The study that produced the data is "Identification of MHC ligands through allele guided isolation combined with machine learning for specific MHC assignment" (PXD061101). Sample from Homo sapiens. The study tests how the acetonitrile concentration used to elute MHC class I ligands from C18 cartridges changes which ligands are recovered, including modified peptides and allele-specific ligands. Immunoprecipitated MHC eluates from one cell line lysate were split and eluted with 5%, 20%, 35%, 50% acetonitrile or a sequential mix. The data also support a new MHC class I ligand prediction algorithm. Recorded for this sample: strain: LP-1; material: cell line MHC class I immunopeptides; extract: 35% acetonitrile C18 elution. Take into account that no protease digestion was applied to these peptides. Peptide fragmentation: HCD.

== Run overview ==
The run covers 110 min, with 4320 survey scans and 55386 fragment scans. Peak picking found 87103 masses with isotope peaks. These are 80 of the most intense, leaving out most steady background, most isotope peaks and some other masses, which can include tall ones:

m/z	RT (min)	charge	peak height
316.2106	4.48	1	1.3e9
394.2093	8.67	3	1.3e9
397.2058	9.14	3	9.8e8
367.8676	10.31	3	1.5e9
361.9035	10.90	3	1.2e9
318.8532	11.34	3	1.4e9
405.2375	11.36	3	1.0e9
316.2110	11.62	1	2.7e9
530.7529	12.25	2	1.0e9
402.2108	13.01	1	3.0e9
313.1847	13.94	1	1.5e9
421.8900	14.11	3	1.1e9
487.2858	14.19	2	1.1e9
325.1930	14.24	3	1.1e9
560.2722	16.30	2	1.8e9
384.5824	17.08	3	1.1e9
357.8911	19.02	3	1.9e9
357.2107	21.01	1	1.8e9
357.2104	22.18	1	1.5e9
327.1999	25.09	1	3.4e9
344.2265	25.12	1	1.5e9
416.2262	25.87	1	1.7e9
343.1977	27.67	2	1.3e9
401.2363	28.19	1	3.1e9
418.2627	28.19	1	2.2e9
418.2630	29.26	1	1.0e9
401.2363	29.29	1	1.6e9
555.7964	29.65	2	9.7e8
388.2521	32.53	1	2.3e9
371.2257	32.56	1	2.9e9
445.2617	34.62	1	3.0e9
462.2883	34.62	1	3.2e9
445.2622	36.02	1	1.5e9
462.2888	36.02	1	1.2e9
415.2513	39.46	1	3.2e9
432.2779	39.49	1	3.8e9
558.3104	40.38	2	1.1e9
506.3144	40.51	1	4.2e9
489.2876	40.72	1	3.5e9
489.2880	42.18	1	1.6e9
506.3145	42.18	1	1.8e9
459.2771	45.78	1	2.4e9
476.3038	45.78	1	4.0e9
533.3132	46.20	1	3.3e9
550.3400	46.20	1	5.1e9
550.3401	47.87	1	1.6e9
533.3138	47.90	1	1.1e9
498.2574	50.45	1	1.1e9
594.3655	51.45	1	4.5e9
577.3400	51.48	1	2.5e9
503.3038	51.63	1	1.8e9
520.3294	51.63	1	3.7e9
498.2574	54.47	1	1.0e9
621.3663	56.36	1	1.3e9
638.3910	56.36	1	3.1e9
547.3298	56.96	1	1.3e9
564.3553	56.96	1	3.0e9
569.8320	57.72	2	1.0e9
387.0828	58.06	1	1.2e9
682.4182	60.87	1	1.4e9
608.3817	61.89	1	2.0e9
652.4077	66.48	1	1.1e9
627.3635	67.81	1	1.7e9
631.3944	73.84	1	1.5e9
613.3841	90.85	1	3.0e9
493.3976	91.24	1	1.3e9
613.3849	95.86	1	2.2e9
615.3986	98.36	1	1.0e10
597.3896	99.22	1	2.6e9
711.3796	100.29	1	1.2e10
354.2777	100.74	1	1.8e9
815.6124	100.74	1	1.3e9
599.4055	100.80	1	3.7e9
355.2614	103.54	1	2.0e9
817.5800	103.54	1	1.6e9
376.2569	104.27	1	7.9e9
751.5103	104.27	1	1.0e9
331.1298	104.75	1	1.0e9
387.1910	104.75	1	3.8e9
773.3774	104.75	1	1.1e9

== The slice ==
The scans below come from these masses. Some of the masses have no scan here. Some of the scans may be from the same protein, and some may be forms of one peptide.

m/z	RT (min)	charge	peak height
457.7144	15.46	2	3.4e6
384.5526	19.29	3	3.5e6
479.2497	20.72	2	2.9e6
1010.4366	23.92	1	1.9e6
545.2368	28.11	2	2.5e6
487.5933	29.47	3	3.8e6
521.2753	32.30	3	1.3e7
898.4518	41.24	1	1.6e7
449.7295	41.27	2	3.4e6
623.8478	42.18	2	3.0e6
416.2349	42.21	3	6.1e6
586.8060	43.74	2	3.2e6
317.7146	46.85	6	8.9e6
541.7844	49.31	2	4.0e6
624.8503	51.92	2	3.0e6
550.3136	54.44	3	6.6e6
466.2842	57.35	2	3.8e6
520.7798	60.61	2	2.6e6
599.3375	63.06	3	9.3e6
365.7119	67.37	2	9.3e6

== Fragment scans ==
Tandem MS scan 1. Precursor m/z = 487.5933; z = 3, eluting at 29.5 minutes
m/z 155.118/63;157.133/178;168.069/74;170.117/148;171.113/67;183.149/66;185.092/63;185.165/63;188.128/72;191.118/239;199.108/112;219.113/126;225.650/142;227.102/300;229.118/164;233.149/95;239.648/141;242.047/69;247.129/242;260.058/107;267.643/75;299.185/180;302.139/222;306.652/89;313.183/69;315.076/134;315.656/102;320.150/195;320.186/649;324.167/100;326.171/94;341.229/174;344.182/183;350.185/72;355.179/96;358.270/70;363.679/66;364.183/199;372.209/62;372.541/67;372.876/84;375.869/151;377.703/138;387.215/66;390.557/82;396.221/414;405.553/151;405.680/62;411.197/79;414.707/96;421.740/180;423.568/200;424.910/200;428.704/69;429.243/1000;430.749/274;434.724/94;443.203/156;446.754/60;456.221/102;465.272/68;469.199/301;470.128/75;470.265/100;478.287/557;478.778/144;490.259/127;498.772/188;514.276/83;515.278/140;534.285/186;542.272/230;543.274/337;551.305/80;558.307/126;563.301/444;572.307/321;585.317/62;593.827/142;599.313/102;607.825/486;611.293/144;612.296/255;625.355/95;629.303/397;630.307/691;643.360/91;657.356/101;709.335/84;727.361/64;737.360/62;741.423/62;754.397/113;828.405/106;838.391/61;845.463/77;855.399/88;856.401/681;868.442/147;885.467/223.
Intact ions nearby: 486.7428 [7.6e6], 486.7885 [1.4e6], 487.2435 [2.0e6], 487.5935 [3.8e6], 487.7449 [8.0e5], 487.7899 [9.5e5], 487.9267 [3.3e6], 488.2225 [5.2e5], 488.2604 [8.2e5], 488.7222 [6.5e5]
Explained peaks: y_2 +VE (247.129); b_3 +AIR (341.229); b_4 +H (478.287); b_4++ (239.648); b_5 +F (625.355); b_5++ (313.183); b_6 +E (754.397); b_6++ (377.703); b_7 +N (868.442); b_7++ (434.724); b_8++ +K (498.772); b_9++ +F (572.307); b_10++ +A (607.825); b_11++ +V (657.356); y_2-H2O (229.118); y_10-NH3++ (630.307); b_8-NH3++ (490.259); b_9-H2O++ (563.301); b_10-NH3++ (599.313); a_2 (157.133)
Sequence: AIRHFENKFAVE
Estimated probability: 99%
From: Integral membrane protein 2B (ITM2B, Q9Y287)

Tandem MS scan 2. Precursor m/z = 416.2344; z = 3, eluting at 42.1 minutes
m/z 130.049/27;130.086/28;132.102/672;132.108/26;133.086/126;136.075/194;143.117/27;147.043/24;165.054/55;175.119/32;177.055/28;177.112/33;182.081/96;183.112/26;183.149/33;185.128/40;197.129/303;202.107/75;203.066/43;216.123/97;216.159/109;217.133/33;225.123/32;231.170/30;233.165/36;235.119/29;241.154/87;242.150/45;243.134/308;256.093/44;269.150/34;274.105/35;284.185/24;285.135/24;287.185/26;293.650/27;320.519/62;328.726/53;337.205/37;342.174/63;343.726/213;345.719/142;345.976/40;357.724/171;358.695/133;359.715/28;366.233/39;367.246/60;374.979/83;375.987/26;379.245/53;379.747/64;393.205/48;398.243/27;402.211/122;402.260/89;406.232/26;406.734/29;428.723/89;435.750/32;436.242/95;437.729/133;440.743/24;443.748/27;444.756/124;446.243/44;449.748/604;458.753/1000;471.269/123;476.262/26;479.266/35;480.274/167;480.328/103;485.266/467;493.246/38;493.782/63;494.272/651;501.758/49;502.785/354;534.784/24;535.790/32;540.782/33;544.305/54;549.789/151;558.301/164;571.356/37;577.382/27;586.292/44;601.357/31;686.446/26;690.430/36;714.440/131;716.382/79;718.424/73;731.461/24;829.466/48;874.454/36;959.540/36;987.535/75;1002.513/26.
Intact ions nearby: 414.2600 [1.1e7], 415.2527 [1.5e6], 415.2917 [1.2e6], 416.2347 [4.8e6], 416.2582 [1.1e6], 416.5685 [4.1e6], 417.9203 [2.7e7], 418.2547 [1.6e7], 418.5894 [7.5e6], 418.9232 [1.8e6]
Explained peaks: y_1 +L (132.102); b_3 +LPR (367.246); b_4 +L (480.328); b_5 +P (577.382); b_6 +H (714.440); b_6++ (357.724); b_7 +D (829.466); b_8++ +S (458.753); b_9 +A (987.535); b_9++ (494.272); b_10++ +Q (558.301); y_2-H2O (242.150); y_2-NH3 (243.134); b_3-H2O++ (175.119); b_7-H2O++ (406.232); b_8-H2O++ (449.748); b_9-H2O++ (485.266); b_10-NH3++ (549.789); a_2 (183.149); a_6 (686.446); a_9 (959.540); internal DS (203.066); internal PH (235.119); internal DSA-H2O (256.093); internal DSA (274.105); internal PRLPH (601.357); internal PRLPHD (716.382)
Sequence: LPRLPHDSAQL
Estimated probability: 99%
From: Disintegrin and metalloproteinase domain-containing protein 15 (ADAM15, Q13444)

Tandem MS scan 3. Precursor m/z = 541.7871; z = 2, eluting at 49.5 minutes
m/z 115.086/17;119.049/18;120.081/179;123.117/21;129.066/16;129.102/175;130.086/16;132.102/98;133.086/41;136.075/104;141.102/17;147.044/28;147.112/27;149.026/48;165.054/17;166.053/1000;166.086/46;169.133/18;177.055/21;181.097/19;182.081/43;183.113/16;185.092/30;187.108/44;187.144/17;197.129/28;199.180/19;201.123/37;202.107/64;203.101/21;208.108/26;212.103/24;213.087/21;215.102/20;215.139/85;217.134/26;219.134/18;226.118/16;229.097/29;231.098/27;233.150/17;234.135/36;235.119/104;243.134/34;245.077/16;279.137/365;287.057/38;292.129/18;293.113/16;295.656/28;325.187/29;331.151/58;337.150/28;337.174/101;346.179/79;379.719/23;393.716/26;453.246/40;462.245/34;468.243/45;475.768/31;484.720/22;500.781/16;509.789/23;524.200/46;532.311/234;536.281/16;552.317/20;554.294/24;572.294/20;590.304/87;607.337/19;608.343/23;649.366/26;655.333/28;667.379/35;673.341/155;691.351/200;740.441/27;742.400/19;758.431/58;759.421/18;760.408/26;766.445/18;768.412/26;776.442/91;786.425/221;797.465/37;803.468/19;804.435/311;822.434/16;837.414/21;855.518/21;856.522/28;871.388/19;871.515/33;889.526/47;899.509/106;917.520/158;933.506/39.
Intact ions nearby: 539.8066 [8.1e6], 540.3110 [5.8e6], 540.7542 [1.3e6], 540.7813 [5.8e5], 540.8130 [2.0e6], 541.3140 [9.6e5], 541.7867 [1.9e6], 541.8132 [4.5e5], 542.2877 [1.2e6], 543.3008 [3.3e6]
Explained peaks: y_1 +M[Oxidation] (166.053); y_2 +I (279.137); b_2 +HP (235.119); b_4 +NL (462.245); b_5 +Q (590.304); b_5++ (295.656); b_6 +T (691.351); b_6++ (346.179); b_7 +L (804.435); b_8 +I (917.520); y_2-CH4SO (215.139); b_3-H2O (331.151); b_5-H2O (572.294); b_6-H2O (673.341); b_6-H2O++ (337.174); b_7-H2O (786.425); b_7-H2O++ (393.716); b_8-H2O (899.509); a_7 (776.442); a_8 (889.526); parent-CH4SO++ (509.789); internal PN (212.103); internal PNL (325.187); internal PNLQ (453.246); internal PNLQT (554.294); internal PNLQTL (667.379)
Sequence: HPNLQTLIM[Oxidation]
Estimated probability: 99%
From: Probable E3 ubiquitin-protein ligase HECTD4 (HECTD4, Q9Y4D8)

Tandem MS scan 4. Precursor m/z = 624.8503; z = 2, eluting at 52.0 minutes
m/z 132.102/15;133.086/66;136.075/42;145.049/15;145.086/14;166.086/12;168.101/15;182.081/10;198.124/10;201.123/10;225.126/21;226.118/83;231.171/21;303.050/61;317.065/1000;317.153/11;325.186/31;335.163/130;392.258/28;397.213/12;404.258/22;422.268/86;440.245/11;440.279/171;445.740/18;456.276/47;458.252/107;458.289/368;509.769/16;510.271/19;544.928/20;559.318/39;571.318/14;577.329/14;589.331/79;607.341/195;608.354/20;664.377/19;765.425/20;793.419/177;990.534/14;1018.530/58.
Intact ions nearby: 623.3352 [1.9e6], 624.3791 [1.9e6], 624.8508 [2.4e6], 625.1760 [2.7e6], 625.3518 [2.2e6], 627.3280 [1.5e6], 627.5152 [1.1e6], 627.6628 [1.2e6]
Explained peaks: y_1 +L (132.102); y_2 +V (231.171); y_4 +PQ (456.276); y_10++ (589.331); b_6 (664.377); b_7 +E (793.419); b_7++ (397.213); b_8++ +P (445.740); b_9 +Q (1018.530); b_9++ (509.769); a_7 (765.425); a_9 (990.534); b_9++ isotope (510.271)
Sequence: APREPLEPQVL
Estimated probability: 90%
From: Disintegrin and metalloproteinase domain-containing protein 15 (ADAM15, Q13444)

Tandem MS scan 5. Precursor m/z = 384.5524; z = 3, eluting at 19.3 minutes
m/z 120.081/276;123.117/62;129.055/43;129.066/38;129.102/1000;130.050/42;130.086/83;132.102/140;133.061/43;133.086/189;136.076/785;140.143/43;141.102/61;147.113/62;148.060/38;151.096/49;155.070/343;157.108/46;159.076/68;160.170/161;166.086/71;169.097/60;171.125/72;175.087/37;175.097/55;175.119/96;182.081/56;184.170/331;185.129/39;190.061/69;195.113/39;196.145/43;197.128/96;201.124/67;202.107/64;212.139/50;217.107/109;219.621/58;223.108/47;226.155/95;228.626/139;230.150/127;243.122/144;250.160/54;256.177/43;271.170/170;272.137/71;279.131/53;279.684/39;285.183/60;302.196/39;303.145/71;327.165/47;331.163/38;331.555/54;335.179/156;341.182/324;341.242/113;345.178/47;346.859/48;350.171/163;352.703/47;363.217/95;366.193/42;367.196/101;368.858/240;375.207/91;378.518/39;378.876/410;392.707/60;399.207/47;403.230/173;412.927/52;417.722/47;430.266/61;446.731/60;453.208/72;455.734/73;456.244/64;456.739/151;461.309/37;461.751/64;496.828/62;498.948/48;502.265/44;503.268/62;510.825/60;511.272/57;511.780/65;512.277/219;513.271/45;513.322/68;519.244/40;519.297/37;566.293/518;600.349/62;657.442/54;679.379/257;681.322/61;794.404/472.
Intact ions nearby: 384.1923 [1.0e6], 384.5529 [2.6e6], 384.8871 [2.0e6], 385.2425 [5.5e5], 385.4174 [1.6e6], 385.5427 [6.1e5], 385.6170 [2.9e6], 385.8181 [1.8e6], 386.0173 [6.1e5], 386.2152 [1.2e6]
Explained peaks: y_1 +L (132.102); y_3 +RD (403.230); y_4 +Y (566.293); y_5 +L (679.379); y_6 +D (794.404); y_7++ +K (461.751); y_8++ +T (512.277); b_2 +KT (230.150); y_8-H2O++ (503.268); b_2-H2O (212.139); b_4-NH3 (456.244); b_4-NH3++ (228.626); b_8-NH3++ (502.265); parent-NH3+++ (378.876); internal TKD-H2O (327.165); internal TKD (345.178); Y immonium (136.076)
Sequence: KTKDLYRDL
Estimated probability: 99%
From: RNA polymerase I-specific transcription initiation factor RRN3 (RRN3, Q9NYV6)

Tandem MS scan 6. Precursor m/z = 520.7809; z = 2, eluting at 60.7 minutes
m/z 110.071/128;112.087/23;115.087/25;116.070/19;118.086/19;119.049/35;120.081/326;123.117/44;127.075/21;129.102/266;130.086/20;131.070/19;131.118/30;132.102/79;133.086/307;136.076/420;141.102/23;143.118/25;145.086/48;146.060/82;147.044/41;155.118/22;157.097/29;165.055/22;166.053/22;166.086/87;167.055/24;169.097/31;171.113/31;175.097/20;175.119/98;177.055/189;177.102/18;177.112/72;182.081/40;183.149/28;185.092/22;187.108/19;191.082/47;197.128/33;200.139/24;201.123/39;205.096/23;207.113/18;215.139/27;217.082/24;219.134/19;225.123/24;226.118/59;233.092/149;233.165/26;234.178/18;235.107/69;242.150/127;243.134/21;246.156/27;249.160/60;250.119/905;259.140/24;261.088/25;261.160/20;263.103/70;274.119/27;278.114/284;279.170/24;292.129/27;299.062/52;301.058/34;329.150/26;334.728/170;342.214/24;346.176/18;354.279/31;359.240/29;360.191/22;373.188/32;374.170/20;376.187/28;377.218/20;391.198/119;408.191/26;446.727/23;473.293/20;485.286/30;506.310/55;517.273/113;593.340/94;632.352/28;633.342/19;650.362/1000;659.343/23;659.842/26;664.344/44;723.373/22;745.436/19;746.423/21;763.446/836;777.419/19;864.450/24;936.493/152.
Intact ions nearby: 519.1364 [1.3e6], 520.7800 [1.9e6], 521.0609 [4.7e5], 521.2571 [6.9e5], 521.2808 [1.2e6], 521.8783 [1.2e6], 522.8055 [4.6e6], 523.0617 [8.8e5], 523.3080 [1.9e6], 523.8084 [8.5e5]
Explained peaks: y_1 +R (175.119); y_2 +A (246.156); y_3 +L (359.240); y_4 +F (506.310); y_5 +S (593.340); y_6 +G (650.362); y_7 +I (763.446); b_2 +NY (278.114); b_3 +I (391.198); y_3-NH3 (342.214); y_6-H2O (632.352); y_6-NH3 (633.342); y_7-H2O (745.436); y_7-NH3 (746.423); b_2-NH3 (261.088); b_3-H2O (373.188); b_3-NH3 (374.170); a_2 (250.119); internal IG-CO (143.118); internal IG (171.113); internal SF-CO (207.113); internal FL-CO (233.165); internal SF (235.107); internal FL (261.160); internal GSF-H2O (274.119); internal GSF (292.129); R-NH3 immonium (112.087); F immonium (120.081); Y immonium (136.076)
Sequence: NYIGSFLAR
Estimated probability: 99%
From: RNA polymerase I-specific transcription initiation factor RRN3 (RRN3, Q9NYV6) (or a close relative)

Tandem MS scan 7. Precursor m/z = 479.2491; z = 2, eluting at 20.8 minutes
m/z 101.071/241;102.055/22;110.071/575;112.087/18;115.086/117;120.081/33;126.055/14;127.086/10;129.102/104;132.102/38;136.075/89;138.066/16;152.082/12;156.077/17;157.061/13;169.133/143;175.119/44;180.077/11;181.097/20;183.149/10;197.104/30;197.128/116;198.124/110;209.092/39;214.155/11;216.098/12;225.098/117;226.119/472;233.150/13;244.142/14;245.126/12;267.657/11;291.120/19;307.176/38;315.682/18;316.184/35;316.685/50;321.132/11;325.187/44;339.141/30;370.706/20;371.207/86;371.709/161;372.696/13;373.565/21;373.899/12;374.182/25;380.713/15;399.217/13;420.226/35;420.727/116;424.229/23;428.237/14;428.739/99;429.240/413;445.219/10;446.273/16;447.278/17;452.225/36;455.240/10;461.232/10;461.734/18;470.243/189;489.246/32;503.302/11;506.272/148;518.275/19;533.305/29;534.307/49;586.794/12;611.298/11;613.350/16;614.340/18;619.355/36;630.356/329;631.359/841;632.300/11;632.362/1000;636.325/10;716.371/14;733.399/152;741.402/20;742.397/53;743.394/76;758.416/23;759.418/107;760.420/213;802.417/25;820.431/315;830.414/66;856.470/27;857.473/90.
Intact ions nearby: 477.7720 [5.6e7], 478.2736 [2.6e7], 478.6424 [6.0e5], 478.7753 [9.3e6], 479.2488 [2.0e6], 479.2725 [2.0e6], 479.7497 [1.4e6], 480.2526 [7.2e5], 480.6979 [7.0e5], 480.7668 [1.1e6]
Explained peaks: y_1 +R (175.119); y_4 +PFS (506.272); y_5 +I (619.355); y_6 +N (733.399); y_7 +S (820.431); b_2 +HS (225.098); b_3 +N (339.141); b_4 +I (452.225); y_2-H2O (244.142); y_2-NH3 (245.126); y_4-NH3 (489.246); y_6-NH3 (716.371); y_7-H2O (802.417); b_3-H2O (321.132); a_2 (197.104); a_4 (424.229); parent-H2O++ (470.243); H immonium (110.071); R-NH3 immonium (112.087); F immonium (120.081)
Sequence: HSNIPFSR
Estimated probability: 95%
From: 5'-3' exonuclease PLD4 (PLD4, Q96BZ4)
Likely interfering peptide: VPQPSGRTL (2+), giving y_1 (132.102); b_2 (197.128); y_2 (233.150); b_3 (325.187); y_4 (446.273); y_5 (533.305); y_6 (630.356); y_7 (758.416)

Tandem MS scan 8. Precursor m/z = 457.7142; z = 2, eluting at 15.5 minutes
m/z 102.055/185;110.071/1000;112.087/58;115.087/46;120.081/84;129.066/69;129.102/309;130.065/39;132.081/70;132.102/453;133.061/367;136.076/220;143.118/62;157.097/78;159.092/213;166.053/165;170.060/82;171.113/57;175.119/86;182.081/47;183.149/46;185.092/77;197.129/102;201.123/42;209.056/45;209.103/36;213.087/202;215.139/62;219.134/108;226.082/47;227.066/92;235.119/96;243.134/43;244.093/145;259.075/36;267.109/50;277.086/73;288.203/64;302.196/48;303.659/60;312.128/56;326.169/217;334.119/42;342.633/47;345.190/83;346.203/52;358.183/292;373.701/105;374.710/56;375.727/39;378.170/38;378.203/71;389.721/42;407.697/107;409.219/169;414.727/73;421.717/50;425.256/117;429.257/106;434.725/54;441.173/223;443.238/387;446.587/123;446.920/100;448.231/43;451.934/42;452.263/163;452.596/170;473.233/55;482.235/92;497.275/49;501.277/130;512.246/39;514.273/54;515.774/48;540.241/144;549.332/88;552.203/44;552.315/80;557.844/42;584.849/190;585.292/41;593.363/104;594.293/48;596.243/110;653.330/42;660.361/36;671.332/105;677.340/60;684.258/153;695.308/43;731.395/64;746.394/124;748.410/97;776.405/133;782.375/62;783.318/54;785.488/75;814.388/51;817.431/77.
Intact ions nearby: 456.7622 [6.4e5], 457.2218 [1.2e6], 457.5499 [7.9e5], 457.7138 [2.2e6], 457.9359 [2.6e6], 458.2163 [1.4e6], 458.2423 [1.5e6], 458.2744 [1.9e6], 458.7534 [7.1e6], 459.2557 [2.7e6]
Explained peaks: y_1 +L (132.102); y_4 +HEV (497.275); y_6 +SS (671.332); b_2 +DQ (244.093); b_6 (684.258); b_6++ (342.633); y_6-H2O (653.330); y_7-NH3 (782.375); b_2-H2O (226.082); b_2-NH3 (227.066); b_6-NH3++ (334.119); internal SSH (312.128); internal SSHE (441.173); E immonium (102.055); H immonium (110.071)
Sequence: DQSSHEVL
Estimated probability: 80%
From: Probable E3 ubiquitin-protein ligase HECTD4 (HECTD4, Q9Y4D8), if the peptide is right

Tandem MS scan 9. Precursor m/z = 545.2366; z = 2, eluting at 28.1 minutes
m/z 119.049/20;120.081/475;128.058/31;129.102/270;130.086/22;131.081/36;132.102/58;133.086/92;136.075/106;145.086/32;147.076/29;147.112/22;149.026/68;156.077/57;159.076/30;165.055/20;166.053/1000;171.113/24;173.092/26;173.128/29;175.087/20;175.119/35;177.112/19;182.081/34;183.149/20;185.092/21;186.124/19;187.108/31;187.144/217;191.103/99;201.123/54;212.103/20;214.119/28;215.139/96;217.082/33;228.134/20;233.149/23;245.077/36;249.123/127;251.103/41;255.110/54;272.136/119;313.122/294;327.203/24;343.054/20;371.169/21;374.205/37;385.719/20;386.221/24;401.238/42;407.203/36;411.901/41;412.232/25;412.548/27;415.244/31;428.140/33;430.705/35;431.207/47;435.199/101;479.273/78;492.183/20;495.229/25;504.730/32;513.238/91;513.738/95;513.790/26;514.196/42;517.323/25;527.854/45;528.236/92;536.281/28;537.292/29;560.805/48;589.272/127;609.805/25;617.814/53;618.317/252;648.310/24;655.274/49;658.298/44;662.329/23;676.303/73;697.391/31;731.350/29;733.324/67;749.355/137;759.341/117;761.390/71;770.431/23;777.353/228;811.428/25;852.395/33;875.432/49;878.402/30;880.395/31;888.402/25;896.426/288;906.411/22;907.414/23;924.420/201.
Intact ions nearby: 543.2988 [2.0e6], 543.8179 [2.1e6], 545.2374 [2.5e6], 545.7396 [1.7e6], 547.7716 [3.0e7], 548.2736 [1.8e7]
Explained peaks: y_1 +M[Oxidation] (166.053); y_2 +F (313.122); y_6 (655.274); b_2 +DR (272.136); b_3 +Y (435.199); b_5 +PG (589.272); b_6 +S (676.303); b_7 +T (777.353); b_8 +F (924.420); y_2-CH4SO (249.123); b_2-NH3 (255.110); b_6-H2O (658.298); b_7-H2O (759.341); b_8-H2O (906.411); a_3 (407.203); a_6 (648.310); a_7 (749.355); a_8 (896.426); parent-CH4SO++ (513.238); F immonium (120.081); Y immonium (136.075); parent-CH4SO++ isotope (513.738); b_8-H2O isotope (907.414)
Sequence: DRYPGSTFM[Oxidation]
Estimated probability: 99%
From: ATP-citrate synthase (ACLY, P53396)

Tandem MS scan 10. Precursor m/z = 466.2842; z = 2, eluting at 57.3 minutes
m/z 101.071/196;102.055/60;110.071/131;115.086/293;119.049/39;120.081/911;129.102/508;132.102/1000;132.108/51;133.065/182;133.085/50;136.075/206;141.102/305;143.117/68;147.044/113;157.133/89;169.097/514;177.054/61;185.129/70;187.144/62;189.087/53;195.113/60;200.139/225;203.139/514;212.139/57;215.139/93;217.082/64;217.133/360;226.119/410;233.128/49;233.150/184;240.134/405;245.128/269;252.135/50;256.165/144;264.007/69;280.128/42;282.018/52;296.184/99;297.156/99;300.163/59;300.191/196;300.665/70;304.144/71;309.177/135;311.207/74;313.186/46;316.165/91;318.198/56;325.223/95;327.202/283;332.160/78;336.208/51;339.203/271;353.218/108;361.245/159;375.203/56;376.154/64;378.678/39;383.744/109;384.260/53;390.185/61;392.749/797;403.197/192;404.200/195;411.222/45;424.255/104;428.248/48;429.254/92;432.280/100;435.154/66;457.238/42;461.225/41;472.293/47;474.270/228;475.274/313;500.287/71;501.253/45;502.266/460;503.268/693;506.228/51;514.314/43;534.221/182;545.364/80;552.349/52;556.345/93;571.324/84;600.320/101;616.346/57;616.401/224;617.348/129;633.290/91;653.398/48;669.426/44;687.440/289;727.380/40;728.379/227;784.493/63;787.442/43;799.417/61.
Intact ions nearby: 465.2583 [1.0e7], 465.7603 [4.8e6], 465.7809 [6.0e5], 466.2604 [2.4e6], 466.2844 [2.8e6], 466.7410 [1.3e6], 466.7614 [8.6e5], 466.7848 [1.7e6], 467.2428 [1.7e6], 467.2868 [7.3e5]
Explained peaks: y_1 +L (132.102); y_2 +T (233.150); y_3 +K (361.245); y_4 +A (432.280); y_5 +L (545.364); y_6 +A (616.401); y_7 +A (687.440); y_8 +P (784.493); y_8++ (392.749); b_2 +FP (245.128); b_3 +A (316.165); b_5 +AL (500.287); b_6 +A (571.324); y_2-H2O (215.139); y_6-NH3++ (300.191); y_7-H2O (669.426); y_8-H2O++ (383.744); a_2 (217.133); a_5 (472.293); internal PAA (240.134); internal AAL (256.165); internal AALA (327.202); internal PAAL (353.218); internal ALAK (384.260); internal PAALA (424.255); internal PAALAK (552.349); F immonium (120.081)
Sequence: FPAALAKTL
Estimated probability: 99%
From: Protein-lysine N-methyltransferase SMYD4 (SMYD4, Q8IYR2)

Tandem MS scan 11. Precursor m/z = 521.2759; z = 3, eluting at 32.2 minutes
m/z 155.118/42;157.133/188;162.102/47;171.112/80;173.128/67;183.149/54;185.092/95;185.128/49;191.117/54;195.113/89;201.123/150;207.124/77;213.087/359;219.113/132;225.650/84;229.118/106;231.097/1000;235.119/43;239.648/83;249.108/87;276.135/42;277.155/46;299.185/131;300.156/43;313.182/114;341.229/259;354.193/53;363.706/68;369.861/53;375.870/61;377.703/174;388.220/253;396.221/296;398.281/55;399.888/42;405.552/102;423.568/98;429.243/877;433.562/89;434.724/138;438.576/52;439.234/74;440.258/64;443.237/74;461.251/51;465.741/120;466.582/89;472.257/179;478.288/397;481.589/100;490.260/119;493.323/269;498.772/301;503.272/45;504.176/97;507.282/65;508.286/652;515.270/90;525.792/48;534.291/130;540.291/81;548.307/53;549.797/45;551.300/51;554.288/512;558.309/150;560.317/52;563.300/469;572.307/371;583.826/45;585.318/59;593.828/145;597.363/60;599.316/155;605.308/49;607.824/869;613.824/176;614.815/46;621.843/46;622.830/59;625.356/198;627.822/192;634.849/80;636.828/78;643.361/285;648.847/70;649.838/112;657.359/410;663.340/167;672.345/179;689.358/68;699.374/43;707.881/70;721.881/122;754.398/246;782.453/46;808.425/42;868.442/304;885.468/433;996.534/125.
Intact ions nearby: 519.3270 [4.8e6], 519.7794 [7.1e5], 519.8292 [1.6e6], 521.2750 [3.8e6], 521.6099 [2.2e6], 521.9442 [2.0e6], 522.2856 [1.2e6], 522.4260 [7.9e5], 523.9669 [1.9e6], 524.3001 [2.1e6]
Against scan 1, this peptide measures about 101.05 Da heavier. The peaks in common include that scan's b_6, b_6++, b_7, b_7++, b_8++, b_9++, b_10++ and b_11++.
Explained peaks: y_2 +ET (249.108); y_7 (808.425); b_2 +AI (185.128); b_3 +R (341.229); b_4 +H (478.288); b_4++ (239.648); b_5 +F (625.356); b_5++ (313.182); b_6 +E (754.398); b_6++ (377.703); b_7 +N (868.442); b_7++ (434.724); b_8 +K (996.534); b_8++ (498.772); b_9++ +F (572.307); b_10++ +A (607.824); b_11++ +V (657.359); b_12++ +E (721.881); y_2-H2O (231.097); b_8-NH3++ (490.260); b_9-H2O++ (563.300); b_10-NH3++ (599.316); b_11-NH3++ (648.847); a_2 (157.133); a_5 (597.363); parent-H2O+++ (515.270); internal AV (171.112); internal FA-CO (191.117); internal VE-CO (201.123); internal FA (219.113); internal VE (229.118); internal AVE (300.156); internal NKFA (461.251)
Sequence: AIRHFENKFAVET
Estimated probability: 99%
From: Integral membrane protein 2B (ITM2B, Q9Y287)

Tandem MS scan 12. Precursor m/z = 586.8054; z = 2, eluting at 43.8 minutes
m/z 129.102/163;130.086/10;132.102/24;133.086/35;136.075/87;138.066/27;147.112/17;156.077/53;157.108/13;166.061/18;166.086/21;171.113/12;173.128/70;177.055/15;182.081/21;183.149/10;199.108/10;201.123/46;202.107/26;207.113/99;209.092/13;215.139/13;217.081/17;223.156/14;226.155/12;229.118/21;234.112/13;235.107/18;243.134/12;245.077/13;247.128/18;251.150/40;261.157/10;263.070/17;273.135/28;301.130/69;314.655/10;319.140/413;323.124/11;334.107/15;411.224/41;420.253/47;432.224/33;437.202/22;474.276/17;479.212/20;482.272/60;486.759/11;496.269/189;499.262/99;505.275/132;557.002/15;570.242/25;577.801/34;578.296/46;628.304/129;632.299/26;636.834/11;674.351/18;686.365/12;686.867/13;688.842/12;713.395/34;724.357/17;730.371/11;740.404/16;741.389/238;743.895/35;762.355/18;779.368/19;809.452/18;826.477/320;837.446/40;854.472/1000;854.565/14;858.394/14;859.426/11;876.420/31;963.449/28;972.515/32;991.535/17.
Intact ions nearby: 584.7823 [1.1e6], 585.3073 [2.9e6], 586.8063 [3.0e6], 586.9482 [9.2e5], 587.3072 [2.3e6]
Explained peaks: y_1 +Y (182.081); y_2 +H (319.140); y_3 +L (432.224); y_5 +EL (674.351); b_4 (499.262); b_5 +E (628.304); b_5++ (314.655); b_6 +L (741.389); b_7 +L (854.472); b_8 +H (991.535); b_8++ (496.269); y_2-H2O (301.130); b_6-NH3 (724.357); b_7-NH3 (837.446); a_6 (713.395); a_7 (826.477); parent-H2O++ (577.801); parent-NH3++ (578.296); internal EL-CO (215.139); internal DE-CO (217.081); internal LH-CO (223.156); internal EL (243.134); internal DE (245.077); internal LH (251.150); Y immonium (136.075)
Sequence: RLNDELLHY
Estimated probability: 99%
From: Probable E3 ubiquitin-protein ligase HECTD4 (HECTD4, Q9Y4D8)

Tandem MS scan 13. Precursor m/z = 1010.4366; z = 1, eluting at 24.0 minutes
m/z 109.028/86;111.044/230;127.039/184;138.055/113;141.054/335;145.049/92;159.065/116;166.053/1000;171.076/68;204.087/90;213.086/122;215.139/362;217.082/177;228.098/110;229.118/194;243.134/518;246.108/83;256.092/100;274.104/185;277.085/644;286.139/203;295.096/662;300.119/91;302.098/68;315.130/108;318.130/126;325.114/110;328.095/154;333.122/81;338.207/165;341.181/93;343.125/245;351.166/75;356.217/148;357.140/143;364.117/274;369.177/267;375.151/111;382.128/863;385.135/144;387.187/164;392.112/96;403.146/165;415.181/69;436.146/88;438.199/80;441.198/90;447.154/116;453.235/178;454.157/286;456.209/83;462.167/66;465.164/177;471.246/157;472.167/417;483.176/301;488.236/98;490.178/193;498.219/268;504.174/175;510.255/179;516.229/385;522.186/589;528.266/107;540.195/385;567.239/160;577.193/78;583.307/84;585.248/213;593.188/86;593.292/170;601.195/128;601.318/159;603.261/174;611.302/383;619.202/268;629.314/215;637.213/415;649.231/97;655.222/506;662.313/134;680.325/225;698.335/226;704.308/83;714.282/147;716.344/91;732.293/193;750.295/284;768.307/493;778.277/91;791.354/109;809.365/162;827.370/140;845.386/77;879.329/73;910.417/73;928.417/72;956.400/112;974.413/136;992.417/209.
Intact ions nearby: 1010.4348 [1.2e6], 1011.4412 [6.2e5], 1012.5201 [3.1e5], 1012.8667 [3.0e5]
Explained peaks: y_1 +M[Oxidation] (166.053); y_2 +E (295.096); y_3 +S (382.128); y_4 +T (483.176); y_5 +G (540.195); y_6 +D (655.222); y_7 +I (768.307); b_2 +EI (243.134); b_3 +I (356.217); b_4 +D (471.246); b_5 +G (528.266); b_6 +T (629.314); b_7 +S (716.344); b_8 +E (845.386); y_2-H2O (277.085); y_3-CH4SO (318.130); y_3-H2O (364.117); y_4-H2O (465.164); y_5-H2O (522.186); y_6-H2O (637.213); y_7-CH4SO (704.308); y_7-H2O (750.295); b_4-H2O (453.235); b_5-H2O (510.255); b_6-H2O (611.302); b_7-H2O (698.335); b_8-H2O (827.370); a_2 (215.139); a_6 (601.318); parent-H2O (992.417); internal SE (217.082); internal GTS-H2O (228.098); internal ID (229.118); internal GTS (246.108); internal DGT-H2O (256.092); internal DGT (274.104); internal IDG (286.139); internal GTSE (375.151); internal IDGT (387.187)
Sequence: EIIDGTSEM[Oxidation]
Estimated probability: 99%
From: Sp110 nuclear body protein (SP110, Q9HB58)

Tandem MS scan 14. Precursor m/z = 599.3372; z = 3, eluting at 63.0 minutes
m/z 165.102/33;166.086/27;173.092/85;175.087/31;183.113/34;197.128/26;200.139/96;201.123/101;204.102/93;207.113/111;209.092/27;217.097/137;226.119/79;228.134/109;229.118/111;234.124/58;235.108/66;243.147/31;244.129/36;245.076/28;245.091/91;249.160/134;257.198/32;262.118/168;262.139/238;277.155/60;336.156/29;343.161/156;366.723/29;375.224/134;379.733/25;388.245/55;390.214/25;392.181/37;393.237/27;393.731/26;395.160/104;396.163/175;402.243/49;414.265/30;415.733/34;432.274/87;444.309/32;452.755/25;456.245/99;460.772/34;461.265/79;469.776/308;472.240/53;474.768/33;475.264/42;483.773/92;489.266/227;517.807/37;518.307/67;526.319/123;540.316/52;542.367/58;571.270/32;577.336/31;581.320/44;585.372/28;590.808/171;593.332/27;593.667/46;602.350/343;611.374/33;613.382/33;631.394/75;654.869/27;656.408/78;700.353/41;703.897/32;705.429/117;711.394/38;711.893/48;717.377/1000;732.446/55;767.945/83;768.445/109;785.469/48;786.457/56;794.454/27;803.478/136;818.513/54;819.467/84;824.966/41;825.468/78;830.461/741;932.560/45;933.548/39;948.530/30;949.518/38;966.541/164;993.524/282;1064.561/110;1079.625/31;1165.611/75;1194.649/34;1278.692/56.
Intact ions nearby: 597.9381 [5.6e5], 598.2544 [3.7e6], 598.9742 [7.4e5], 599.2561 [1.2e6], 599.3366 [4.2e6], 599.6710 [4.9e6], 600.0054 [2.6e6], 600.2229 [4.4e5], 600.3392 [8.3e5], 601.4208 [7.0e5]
Explained peaks: y_2 +DK (262.139); y_3 +L (375.224); y_4 +N (489.266); y_5 +L (602.350); y_6 +D (717.377); y_7 +L (830.461); y_7++ (415.733); y_8 +Y (993.524); y_9 +A (1064.561); y_10 +T (1165.611); y_11 +L (1278.692); y_12++ +K (703.897); y_14++ +NK (824.966); b_2 +FN (262.118); b_3 +K (390.214); b_4 +K (518.307); b_5 +L (631.394); b_6 +T (732.446); b_6++ (366.723); b_7 +A (803.478); b_7++ (402.243); b_8 +Y (966.541); b_8++ (483.773); b_9 +L (1079.625); b_9++ (540.316); b_10 +D (1194.649); b_12++ +LN (711.394); y_2-H2O (244.129); y_4-NH3 (472.240); y_6-NH3 (700.353); b_2-NH3 (245.091); b_5-H2O (613.382); b_7-H2O (785.469); b_7-NH3 (786.457); b_7-H2O++ (393.237); b_7-NH3++ (393.731); b_8-H2O (948.530); b_8-NH3 (949.518); b_8-H2O++ (474.768); b_8-NH3++ (475.264); a_2 (234.124); parent-H2O+++ (593.332); parent-NH3+++ (593.667); internal TA (173.092); internal LN-CO (200.139); internal LD-CO (201.123); internal AY-CO (207.113); internal LN (228.134); internal LD (229.118); internal AY (235.108); internal NK (243.147); internal YL-CO (249.160); internal KK (257.198); internal YL (277.155); internal TAY (336.156); internal DLN (343.161); internal YLD (392.181); internal LDLN (456.245); b_12++ isotope (711.893); y_14++ isotope (825.468)
Sequence: FNKKLTAYLDLNLDK
Estimated probability: 99%
From: Integral membrane protein 2B (ITM2B, Q9Y287)

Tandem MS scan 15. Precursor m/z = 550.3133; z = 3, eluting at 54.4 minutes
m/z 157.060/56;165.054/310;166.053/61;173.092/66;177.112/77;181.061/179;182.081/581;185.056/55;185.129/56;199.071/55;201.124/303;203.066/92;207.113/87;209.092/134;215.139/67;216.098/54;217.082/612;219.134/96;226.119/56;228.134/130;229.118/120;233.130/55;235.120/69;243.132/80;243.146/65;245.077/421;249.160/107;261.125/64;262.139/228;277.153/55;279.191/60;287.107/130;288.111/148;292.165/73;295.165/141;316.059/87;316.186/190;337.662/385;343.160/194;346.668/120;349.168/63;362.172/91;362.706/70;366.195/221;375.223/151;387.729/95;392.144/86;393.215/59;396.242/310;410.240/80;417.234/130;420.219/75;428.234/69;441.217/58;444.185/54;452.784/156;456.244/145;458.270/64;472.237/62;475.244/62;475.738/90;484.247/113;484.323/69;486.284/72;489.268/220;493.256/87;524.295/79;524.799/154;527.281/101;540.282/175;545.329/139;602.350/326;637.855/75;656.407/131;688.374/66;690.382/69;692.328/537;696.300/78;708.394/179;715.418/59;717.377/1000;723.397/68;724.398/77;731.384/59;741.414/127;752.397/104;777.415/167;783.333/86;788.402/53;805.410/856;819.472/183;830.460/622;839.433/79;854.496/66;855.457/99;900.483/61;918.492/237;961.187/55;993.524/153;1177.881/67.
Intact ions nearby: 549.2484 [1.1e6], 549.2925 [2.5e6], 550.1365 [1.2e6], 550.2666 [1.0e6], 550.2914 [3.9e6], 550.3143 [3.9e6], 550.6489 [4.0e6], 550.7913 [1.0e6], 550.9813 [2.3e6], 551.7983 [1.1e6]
Relative to scan 14, the neutral mass is about 147.07 Da lighter. Shared peaks include scan 14's y_2, y_3, y_4, y_5, y_6, y_7 and y_8. Shifted by that mass, divided by the ion's charge: that scan's b_3 to 243.146 (b_2 here), b_5 to 484.323 (b_4 here), b_7 to 656.407 (b_6 here), b_8 to 819.472 (b_7 here), b_8++ to 410.240 (b_7++ here).
Explained peaks: y_2 +DK (262.139); y_3 +L (375.223); y_4 +N (489.268); y_5 +L (602.350); y_6 +D (717.377); y_7 +L (830.460); y_8 +Y (993.524); b_2 +NK (243.146); b_4 +KL (484.323); b_6 +TA (656.407); b_7 +Y (819.472); b_7++ (410.240); b_9++ +LD (524.295); b_11++ +LN (637.855); y_4-NH3 (472.237); b_2-NH3 (226.119); b_8-NH3++ (458.270); internal DLN (343.160); internal LDLN (456.244)
Sequence: NKKLTAYLDLNLDK
Estimated probability: 99%
From: Integral membrane protein 2B (ITM2B, Q9Y287)

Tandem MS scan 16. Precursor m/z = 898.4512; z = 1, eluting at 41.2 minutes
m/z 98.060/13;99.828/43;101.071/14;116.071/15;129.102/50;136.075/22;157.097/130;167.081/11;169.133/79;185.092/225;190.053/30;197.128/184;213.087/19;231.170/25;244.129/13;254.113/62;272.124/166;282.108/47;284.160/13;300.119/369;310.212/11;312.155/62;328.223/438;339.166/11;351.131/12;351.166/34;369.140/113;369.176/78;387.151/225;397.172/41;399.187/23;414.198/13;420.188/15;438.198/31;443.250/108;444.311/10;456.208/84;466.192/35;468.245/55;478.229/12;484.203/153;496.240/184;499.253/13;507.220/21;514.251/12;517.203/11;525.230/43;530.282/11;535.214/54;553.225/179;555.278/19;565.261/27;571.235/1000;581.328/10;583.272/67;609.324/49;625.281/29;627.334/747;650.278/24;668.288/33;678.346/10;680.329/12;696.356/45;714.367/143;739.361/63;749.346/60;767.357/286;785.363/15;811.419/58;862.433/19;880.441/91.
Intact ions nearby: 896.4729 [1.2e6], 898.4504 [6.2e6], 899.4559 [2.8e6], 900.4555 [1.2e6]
Explained peaks: y_2 +VL (231.170); y_3 +P (328.223); y_4 +D (443.250); y_5 +S (530.282); y_6 +P (627.334); y_7 +S (714.367); y_8 +P (811.419); b_2 +SP (185.092); b_3 +S (272.124); b_4 +P (369.176); b_5 +S (456.208); b_6 +D (571.235); b_7 +P (668.288); b_8 +V (767.357); y_3-H2O (310.212); y_6-H2O (609.324); y_7-H2O (696.356); b_4-H2O (351.166); b_5-H2O (438.198); b_6-H2O (553.225); b_7-H2O (650.278); b_8-H2O (749.346); a_2 (157.097); a_3 (244.129); a_8 (739.361); parent-H2O (880.441); internal PV-CO (169.133); internal PV (197.128); internal DP (213.087); internal PSD-H2O (282.108); internal PSD (300.119); internal DPV (312.155); internal SPSD (387.151); internal PSDP (397.172); internal SDPV (399.187); internal PSPSD (484.203); internal PSDPV (496.240)
Sequence: SPSPSDPVL
Estimated probability: 99%
From: Sp110 nuclear body protein (SP110, Q9HB58)

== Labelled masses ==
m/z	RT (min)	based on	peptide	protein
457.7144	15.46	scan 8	DQSSHEVL (uncertain)	HECTD4, if the peptide is right
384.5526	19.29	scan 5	KTKDLYRDL	RRN3
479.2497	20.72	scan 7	HSNIPFSR	PLD4
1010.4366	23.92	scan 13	EIIDGTSEM[Oxidation]	SP110
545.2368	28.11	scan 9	DRYPGSTFM[Oxidation]	ACLY
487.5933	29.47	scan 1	AIRHFENKFAVE	ITM2B
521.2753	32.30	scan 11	AIRHFENKFAVET	ITM2B
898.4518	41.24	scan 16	SPSPSDPVL	SP110
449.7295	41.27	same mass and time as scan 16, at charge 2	SPSPSDPVL	SP110
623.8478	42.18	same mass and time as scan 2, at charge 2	LPRLPHDSAQL	ADAM15
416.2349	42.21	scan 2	LPRLPHDSAQL	ADAM15
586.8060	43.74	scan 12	RLNDELLHY	HECTD4
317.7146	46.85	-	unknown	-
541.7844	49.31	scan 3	HPNLQTLIM[Oxidation]	HECTD4
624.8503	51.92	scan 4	APREPLEPQVL	ADAM15
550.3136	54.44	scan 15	NKKLTAYLDLNLDK	ITM2B
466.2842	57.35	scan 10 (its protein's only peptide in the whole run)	FPAALAKTL	SMYD4 (rests on one peptide)
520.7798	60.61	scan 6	NYIGSFLAR	RRN3 (or a close relative)
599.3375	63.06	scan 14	FNKKLTAYLDLNLDK	ITM2B
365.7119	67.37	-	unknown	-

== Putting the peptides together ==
- Scans 1, 11, 14 and 15: 4 peptides of Integral membrane protein 2B (ITM2B, Q9Y287). These scans cover residues 149-163 and 250-262 of its 266 residues.
- Scans 2 and 4: 2 peptides of Disintegrin and metalloproteinase domain-containing protein 15 (ADAM15, Q13444). These scans cover residues 39-49 and 293-303 of its 863 residues.
- Scans 3 and 12: 2 peptides of Probable E3 ubiquitin-protein ligase HECTD4 (HECTD4, Q9Y4D8). These scans cover residues 401-409 and 552-560 of its 3996 residues. Scan 8 may belong here too.
- Scans 5 and 6: 2 peptides of RNA polymerase I-specific transcription initiation factor RRN3 (RRN3, Q9NYV6). These scans cover residues 339-347 and 405-413 of its 651 residues. 1 of the peptides could also come from a close relative.
- Scans 13 and 16: 2 peptides of Sp110 nuclear body protein (SP110, Q9HB58). These scans cover residues 173-181 and 350-358 of its 689 residues.